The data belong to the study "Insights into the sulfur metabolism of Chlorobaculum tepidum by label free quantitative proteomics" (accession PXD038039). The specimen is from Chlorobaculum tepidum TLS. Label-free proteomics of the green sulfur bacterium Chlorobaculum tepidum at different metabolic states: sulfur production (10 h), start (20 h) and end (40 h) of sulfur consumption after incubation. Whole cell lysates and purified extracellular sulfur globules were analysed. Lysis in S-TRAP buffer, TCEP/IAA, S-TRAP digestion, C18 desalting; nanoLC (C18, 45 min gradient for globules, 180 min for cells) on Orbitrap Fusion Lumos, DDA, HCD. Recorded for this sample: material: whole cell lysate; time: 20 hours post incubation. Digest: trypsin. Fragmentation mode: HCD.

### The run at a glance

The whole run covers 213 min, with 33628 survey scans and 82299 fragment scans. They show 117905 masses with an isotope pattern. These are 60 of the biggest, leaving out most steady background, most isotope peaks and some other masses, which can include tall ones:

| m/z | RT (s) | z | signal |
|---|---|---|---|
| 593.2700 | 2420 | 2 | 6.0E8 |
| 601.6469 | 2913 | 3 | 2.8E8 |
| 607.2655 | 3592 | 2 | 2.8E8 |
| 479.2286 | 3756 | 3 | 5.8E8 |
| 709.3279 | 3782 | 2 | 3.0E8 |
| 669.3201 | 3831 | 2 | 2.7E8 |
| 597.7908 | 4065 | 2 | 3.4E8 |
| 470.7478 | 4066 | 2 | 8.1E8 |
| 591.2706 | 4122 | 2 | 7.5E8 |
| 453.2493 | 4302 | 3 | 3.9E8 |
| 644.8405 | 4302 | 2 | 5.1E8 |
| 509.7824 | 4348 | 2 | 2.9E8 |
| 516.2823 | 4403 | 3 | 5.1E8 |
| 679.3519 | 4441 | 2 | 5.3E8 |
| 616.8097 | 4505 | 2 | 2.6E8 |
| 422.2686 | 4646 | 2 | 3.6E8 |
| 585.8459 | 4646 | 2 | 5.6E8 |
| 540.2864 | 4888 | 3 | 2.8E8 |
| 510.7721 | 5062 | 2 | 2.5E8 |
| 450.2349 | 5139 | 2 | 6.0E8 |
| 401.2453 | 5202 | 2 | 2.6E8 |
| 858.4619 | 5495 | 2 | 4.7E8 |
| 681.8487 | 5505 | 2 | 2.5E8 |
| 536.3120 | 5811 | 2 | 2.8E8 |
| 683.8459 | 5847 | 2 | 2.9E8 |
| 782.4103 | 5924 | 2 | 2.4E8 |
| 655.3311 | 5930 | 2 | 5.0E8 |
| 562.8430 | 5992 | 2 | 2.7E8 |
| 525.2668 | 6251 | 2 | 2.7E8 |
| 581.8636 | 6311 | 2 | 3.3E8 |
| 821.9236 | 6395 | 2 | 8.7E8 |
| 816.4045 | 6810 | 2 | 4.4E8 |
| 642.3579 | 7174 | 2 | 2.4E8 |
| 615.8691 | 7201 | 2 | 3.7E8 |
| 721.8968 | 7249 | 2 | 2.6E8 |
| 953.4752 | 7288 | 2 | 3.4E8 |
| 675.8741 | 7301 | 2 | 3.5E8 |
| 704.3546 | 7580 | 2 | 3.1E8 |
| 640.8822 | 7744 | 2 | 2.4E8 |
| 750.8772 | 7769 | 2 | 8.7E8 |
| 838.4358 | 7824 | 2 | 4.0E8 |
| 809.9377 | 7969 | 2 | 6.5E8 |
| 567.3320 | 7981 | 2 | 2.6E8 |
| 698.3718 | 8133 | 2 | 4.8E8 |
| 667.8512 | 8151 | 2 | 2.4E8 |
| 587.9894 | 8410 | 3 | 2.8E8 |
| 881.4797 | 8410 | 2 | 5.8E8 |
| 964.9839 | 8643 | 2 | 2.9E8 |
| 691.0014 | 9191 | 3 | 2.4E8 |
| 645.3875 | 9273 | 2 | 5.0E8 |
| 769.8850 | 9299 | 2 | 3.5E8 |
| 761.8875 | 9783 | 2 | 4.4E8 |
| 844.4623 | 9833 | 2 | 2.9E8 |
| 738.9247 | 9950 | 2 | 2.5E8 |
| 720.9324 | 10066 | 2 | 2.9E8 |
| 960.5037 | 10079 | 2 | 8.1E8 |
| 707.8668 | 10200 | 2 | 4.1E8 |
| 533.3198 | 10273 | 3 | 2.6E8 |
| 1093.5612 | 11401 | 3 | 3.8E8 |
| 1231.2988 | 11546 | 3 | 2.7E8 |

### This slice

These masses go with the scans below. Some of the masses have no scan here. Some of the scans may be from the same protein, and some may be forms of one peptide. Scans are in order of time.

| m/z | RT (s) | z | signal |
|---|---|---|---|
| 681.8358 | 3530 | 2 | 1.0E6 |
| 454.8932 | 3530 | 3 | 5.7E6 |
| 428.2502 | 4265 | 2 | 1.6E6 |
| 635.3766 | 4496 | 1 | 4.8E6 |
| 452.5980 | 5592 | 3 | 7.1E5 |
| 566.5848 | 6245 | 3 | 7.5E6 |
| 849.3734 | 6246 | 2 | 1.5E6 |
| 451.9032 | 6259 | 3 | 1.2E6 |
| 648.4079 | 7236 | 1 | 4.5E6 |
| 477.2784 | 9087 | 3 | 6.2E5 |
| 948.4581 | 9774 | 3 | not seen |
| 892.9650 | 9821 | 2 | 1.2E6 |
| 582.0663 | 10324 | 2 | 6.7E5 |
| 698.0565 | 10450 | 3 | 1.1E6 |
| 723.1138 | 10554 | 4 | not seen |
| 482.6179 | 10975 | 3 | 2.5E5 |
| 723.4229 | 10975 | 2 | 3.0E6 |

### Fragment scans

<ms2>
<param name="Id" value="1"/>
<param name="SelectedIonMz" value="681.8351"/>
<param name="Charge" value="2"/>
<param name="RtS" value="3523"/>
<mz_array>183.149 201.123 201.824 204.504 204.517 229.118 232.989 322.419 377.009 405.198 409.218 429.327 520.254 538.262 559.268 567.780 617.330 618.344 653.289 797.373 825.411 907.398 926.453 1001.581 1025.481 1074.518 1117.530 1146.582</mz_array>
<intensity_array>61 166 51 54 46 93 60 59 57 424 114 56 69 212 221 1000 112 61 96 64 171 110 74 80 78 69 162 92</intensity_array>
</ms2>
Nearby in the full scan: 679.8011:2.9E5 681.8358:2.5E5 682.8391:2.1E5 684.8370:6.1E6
Sequence: VEPLDRDEAYR
Match probability: 99%
Lower-ranked matches: none in contention
Peak labels: a2 201.123; b2 229.118; y6^2 405.198; y3 409.218; y4-H2O 520.254; y4 538.262; y9-NH3^2 559.268; y9^2 567.780; y5 653.289; b7 825.411; y7-NH3 907.398; b9 1025.481; y9-NH3 1117.530

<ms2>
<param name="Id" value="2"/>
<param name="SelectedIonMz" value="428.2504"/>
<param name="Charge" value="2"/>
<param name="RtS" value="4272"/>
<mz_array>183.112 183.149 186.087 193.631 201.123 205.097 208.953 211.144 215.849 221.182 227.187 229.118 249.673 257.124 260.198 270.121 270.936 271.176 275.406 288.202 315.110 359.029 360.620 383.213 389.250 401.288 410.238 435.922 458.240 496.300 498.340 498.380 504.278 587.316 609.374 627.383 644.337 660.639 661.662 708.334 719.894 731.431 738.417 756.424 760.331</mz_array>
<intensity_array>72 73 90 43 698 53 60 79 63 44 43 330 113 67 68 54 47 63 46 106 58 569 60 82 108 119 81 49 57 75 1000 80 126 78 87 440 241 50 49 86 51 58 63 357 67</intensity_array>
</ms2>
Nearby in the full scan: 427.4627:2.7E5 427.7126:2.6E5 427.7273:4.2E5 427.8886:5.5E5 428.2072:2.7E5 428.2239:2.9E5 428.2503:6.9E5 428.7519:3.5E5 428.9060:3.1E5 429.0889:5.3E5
Sequence: VEEPLIR
Match probability: 99%
Lower-ranked matches: none in contention
Peak labels: PL-CO internal 183.149; a2 201.123; PL internal 211.144; b2 229.118; y4^2 249.673; y2-NH3 271.176; y2 288.202; y3 401.288; y4 498.340; y5-H2O 609.374; y5 627.383; y6-H2O 738.417; y6 756.424

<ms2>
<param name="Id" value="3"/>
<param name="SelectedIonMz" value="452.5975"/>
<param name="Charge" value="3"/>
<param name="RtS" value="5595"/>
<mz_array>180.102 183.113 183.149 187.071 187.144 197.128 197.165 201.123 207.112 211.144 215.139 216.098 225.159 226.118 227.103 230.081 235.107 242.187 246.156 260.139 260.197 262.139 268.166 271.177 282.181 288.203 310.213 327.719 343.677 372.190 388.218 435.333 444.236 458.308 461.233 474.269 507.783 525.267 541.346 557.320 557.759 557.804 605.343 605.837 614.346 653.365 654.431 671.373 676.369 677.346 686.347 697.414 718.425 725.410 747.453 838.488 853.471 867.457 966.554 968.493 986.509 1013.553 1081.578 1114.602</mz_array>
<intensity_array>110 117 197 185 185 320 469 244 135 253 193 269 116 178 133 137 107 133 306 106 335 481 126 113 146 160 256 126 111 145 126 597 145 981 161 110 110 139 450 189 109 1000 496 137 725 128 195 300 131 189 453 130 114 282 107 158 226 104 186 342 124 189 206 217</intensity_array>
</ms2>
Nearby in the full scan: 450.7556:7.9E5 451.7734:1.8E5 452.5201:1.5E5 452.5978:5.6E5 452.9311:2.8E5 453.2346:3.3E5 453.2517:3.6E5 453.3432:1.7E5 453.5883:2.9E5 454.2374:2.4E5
Sequence: KITWRPLAQDK
Match probability: 99%
Lower-ranked matches: none in contention
Peak labels: b2-NH3 225.159; b2 242.187; y2 262.139; PLA internal 282.181; y3-H2O 372.190; TWR internal 444.236; y4 461.233; PLAQD internal 525.267; ITWR internal 557.320; y9^2 557.804; b10^2 605.343; y10-NH3^2 605.837; y10^2 614.346; y6-H2O 653.365; y6 671.373; y8 1013.553; y9 1114.602

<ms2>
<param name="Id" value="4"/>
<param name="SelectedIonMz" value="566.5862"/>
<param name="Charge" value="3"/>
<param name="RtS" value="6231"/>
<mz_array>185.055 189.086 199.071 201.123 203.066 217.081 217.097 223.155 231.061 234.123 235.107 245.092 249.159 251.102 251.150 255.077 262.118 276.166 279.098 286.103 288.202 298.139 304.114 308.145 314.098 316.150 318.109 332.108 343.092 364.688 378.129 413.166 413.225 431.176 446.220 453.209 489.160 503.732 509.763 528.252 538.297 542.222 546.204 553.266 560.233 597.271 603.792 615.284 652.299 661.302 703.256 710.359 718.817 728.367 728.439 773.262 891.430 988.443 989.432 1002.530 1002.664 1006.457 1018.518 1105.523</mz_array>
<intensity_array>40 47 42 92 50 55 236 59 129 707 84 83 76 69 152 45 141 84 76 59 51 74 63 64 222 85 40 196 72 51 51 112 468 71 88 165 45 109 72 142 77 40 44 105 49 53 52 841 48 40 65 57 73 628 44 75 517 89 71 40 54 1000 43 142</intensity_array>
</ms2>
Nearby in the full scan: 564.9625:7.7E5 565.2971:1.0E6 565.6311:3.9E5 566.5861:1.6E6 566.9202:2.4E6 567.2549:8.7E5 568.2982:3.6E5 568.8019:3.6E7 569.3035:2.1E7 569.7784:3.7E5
Sequence: NFDDTVDYLSDHTR
Match probability: 99%
Lower-ranked matches: none in contention
Peak labels: SD-H2O internal 185.055; DT-CO internal 189.086; DT-H2O internal 199.071; TV internal 201.123; SD internal 203.066; DT internal 217.081; DD internal 231.061; a2 234.123; b2-NH3 245.092; DY-CO internal 251.102; b2 262.118; y2 276.166; DY internal 279.098; DTV-H2O internal 298.139; y5^2 308.145; DDT-H2O internal 314.098; DTV internal 316.150; DDT internal 332.108; y6^2 364.688; FDD internal 378.129; y3 413.225; DDTV internal 431.176; y7^2 446.220; LSDH internal 453.209; y8^2 503.732; y4 528.252; y9^2 553.266; y5-H2O 597.271; y10^2 603.792; y5 615.284; y11-H2O^2 652.299; y11^2 661.302; y6-H2O 710.359; y12^2 718.817; y6 728.367; y7 891.430; y8-H2O 988.443; y8-NH3 989.432; y8 1006.457; y9 1105.523

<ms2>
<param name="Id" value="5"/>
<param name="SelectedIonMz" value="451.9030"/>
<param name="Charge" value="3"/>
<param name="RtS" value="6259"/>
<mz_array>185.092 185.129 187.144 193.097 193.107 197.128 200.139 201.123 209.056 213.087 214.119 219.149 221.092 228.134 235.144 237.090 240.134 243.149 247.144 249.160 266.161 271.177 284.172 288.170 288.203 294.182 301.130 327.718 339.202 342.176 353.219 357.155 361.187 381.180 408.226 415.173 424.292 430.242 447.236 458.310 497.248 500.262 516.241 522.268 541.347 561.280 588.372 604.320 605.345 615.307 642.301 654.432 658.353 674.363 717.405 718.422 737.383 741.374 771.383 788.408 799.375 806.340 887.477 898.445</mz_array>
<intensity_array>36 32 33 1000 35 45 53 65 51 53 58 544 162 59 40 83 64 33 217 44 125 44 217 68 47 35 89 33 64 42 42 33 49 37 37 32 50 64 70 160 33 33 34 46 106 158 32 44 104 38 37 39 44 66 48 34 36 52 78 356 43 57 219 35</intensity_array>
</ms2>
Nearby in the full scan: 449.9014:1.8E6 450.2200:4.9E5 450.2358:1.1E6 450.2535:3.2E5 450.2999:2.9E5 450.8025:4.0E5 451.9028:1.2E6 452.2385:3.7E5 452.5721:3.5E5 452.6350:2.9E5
Sequence: GYVFVNINYHK
Match probability: 99%
Lower-ranked matches: none in contention
Peak labels: a2 193.097; NI-CO internal 200.139; VN internal 214.119; VF-CO internal 219.149; b2 221.092; NI internal 228.134; VF internal 247.144; y2-H2O 266.161; y2 284.172; YH internal 301.130; NIN internal 342.176; FVN internal 361.187; NYH internal 415.173; y3 447.236; y4 561.280; y5 674.363; y6-NH3 771.383; y6 788.408; y7 887.477

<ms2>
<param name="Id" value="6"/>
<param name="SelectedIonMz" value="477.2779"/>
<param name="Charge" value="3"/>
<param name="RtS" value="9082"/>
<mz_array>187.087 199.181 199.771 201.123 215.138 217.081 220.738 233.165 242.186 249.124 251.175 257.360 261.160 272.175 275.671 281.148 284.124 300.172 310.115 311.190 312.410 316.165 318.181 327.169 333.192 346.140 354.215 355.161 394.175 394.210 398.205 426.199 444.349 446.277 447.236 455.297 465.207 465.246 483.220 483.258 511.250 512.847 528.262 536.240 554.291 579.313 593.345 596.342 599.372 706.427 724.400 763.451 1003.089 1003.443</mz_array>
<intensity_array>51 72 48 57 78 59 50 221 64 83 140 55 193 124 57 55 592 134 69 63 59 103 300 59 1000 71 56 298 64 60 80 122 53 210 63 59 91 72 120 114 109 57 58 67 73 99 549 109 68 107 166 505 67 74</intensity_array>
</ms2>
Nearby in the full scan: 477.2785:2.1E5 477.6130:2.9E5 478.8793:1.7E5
Sequence: LKPADAAGLFLWK
Match probability: 99%
Lower-ranked matches: none in contention
Peak labels: b2 242.186; PAD internal 284.124; y2-NH3 316.165; GLF internal 318.181; y2 333.192; PADA internal 355.161; PADAA internal 426.199; y3 446.277; PADAAG internal 483.220; b6-NH3 579.313; y4 593.345; b6 596.342; y5 706.427; b8 724.400; y6 763.451

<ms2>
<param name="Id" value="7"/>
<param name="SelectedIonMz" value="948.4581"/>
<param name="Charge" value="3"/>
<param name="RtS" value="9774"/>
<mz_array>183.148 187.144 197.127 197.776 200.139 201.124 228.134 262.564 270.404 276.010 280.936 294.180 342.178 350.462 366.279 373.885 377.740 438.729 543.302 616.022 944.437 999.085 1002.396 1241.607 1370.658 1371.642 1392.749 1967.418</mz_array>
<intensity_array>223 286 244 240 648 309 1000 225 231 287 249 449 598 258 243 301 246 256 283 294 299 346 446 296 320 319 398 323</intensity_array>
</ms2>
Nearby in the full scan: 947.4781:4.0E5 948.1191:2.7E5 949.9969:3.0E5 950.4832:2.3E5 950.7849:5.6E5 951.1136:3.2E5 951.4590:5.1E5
Sequence: no peptide assigned

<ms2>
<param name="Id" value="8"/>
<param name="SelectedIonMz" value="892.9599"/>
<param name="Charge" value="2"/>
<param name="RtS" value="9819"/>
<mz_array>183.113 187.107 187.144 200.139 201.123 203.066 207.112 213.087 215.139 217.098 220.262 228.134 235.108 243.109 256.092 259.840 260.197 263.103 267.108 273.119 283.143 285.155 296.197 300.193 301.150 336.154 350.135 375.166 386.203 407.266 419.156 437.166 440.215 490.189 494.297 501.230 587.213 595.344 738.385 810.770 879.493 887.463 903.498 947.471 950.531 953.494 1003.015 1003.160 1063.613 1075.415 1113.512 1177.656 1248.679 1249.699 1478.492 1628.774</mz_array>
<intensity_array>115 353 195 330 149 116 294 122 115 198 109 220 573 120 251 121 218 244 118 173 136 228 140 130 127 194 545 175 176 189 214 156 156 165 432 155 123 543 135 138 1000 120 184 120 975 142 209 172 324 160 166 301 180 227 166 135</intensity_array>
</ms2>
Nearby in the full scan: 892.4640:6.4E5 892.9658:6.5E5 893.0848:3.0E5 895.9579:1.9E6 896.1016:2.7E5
Sequence: VSFDSANLAGNITSFIK at M+1
Match probability: 90%
Lower-ranked matches: none in contention
Peak labels: b2 187.107; AGN internal 243.109; y2 260.197; SAN internal 273.119; GNI internal 285.155; TSF internal 336.154; SFD internal 350.135; SANL internal 386.203; y3 407.266; SFDS internal 437.166; y4 494.297; y5 595.344; y8 879.493; y9 950.531; y10 1063.613; y11 1177.656

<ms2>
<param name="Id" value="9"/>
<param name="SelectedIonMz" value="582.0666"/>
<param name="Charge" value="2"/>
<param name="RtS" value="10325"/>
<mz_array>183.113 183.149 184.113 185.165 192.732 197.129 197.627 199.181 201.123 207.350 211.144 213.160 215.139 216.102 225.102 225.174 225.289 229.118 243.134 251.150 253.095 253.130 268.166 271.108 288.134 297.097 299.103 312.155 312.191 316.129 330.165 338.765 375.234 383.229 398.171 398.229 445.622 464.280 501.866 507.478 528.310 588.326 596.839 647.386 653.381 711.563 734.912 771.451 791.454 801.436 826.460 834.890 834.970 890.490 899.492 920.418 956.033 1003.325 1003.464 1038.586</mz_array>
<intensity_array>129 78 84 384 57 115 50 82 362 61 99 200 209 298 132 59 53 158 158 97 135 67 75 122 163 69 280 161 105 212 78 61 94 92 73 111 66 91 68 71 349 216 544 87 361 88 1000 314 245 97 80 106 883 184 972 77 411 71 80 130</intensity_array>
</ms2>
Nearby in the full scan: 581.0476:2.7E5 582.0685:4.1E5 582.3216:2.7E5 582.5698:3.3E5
Sequence: unassigned

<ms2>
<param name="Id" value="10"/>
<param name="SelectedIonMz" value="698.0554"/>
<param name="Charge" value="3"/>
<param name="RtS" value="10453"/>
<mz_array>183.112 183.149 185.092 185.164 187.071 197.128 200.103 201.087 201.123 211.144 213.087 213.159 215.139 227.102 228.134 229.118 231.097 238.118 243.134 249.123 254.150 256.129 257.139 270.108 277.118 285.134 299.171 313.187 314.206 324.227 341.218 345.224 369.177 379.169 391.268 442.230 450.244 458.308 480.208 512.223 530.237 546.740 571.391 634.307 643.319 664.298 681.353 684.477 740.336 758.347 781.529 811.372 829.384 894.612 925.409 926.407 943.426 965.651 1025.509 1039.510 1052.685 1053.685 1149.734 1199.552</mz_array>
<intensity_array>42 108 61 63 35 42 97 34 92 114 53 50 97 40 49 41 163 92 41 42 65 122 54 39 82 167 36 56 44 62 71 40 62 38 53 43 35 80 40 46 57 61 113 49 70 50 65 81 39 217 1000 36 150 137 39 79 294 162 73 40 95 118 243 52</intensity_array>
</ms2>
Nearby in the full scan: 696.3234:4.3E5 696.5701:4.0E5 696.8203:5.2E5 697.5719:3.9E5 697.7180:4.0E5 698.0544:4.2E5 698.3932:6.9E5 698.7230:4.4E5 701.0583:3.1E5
Sequence: HFSGTLDANPSALPLLLVAR
Match probability: 99%
Lower-ranked matches: none in contention
Peak labels: LP-CO internal 183.149; PS internal 185.092; LV-CO internal 185.164; DA internal 187.071; TL-H2O internal 197.128; LD-CO internal 201.123; LP internal 211.144; LV internal 213.159; TL internal 215.139; LD internal 229.118; PSA-H2O internal 238.118; PSA internal 256.129; a2 257.139; b2 285.134; LPL internal 324.227; y3 345.224; y7^2 391.268; y4 458.308; b5-H2O 512.223; b5 530.237; y5 571.391; b6 643.319; y6 684.477; b7-H2O 740.336; b7 758.347; y7 781.529; b8-H2O 811.372; b8 829.384; y8 894.612; b9-H2O 925.409; b9-NH3 926.407; b9 943.426; y9 965.651; y10 1052.685; y10 iso1 1053.685; y11 1149.734

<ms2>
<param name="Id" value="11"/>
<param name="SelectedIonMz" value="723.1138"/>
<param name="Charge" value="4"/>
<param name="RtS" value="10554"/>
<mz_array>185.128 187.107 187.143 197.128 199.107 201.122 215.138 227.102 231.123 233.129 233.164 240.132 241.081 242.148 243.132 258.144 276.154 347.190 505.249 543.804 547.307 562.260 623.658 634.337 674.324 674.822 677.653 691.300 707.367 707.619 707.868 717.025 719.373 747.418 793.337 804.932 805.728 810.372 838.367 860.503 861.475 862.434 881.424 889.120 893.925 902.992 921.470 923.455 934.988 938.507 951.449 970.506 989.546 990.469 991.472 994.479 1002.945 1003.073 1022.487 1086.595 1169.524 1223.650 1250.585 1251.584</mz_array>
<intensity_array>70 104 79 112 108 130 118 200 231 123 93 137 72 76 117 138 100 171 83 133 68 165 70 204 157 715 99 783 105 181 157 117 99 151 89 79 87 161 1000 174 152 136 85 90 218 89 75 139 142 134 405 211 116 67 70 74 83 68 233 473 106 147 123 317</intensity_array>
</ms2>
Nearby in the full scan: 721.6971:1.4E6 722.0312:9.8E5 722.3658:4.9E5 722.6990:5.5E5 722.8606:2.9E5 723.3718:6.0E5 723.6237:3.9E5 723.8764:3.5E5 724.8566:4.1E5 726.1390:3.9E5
Sequence: unknown
Seems to contain ions of: RFEEEFLAM(ox)LEQKHPEILSSIAEK (4+, m/z 723.37): y2 276.154; y3 347.190; y5 547.307; b4 562.260; y6 634.337; b5 691.300; b6 838.367; y8 860.503; y9 989.546; b9 1169.524

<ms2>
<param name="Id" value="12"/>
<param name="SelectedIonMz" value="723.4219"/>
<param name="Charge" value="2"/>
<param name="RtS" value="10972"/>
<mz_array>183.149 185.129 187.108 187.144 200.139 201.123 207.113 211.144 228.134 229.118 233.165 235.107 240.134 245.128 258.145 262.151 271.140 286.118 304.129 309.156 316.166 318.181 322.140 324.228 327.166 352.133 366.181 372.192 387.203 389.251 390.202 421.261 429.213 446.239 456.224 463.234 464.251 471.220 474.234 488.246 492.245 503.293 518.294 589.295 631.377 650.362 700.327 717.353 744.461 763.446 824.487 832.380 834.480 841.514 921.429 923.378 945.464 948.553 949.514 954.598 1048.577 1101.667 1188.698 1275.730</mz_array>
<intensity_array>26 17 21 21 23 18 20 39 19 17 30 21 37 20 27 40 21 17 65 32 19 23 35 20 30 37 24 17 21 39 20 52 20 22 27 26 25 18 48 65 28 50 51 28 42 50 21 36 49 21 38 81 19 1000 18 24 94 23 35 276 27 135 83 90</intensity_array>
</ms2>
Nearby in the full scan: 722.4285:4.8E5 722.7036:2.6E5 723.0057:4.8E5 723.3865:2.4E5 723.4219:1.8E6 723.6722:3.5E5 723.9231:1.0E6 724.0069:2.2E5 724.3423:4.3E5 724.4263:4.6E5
Sequence: GLSSFLPLIETLR
Match probability: 99%
Lower-ranked matches: none in contention
Peak labels: LP-CO internal 183.149; LS internal 201.123; SF-CO internal 207.113; LP internal 211.144; SF internal 235.107; b3-H2O 240.134; b3 258.145; SSF-H2O internal 304.129; SSF internal 322.140; LPL internal 324.228; b4-H2O 327.166; y3 389.251; y7^2 421.261; a5 464.251; b5-H2O 474.234; b5 492.245; y4 518.294; y5 631.377; y6 744.461; y7-NH3 824.487; y7 841.514; y8 954.598; y9 1101.667; y10 1188.698; y11 1275.730

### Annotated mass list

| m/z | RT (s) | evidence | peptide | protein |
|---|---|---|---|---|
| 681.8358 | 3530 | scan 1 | VEPLDRDEAYR | DUF1997 domain-containing protein (Q8KG46) |
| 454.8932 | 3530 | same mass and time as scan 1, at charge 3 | VEPLDRDEAYR | DUF1997 domain-containing protein (Q8KG46) |
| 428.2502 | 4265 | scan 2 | VEEPLIR | Transcriptional regulator, NusG/RfaH family (Q8KER2) |
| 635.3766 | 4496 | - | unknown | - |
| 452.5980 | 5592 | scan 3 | KITWRPLAQDK | DUF1997 domain-containing protein (Q8KG46) |
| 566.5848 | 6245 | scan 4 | NFDDTVDYLSDHTR | DUF1997 domain-containing protein (Q8KG46) |
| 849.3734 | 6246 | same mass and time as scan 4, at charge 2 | NFDDTVDYLSDHTR | DUF1997 domain-containing protein (Q8KG46) |
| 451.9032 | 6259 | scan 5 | GYVFVNINYHK | Transcriptional regulator, NusG/RfaH family (Q8KER2) |
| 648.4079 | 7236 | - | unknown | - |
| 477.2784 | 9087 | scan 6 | LKPADAAGLFLWK | truA |
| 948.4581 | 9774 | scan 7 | unknown | - |
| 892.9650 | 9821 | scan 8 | VSFDSANLAGNITSFIK at M+1 | rplA |
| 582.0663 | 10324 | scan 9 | unknown | - |
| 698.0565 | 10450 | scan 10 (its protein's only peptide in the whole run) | HFSGTLDANPSALPLLLVAR | Spermatogenesis-associated protein 20-like TRX domain-containing protein (Q8KCX8) (rests on one peptide) |
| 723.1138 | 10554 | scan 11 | unknown | - |
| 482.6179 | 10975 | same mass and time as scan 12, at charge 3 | GLSSFLPLIETLR | Transcriptional regulator, NusG/RfaH family (Q8KER2) |
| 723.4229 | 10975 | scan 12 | GLSSFLPLIETLR | Transcriptional regulator, NusG/RfaH family (Q8KER2) |

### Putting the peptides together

- Scans 1, 3 and 4: 3 peptides of DUF1997 domain-containing protein (CT0122, Q8KG46). These scans cover residues 19-32, 43-53 and 107-117 of its 204 residues.
- Scans 2, 5 and 12: 3 peptides of Transcriptional regulator, NusG/RfaH family (CT0622, Q8KER2). These scans cover residues 32-44 and 53-70 of its 200 residues.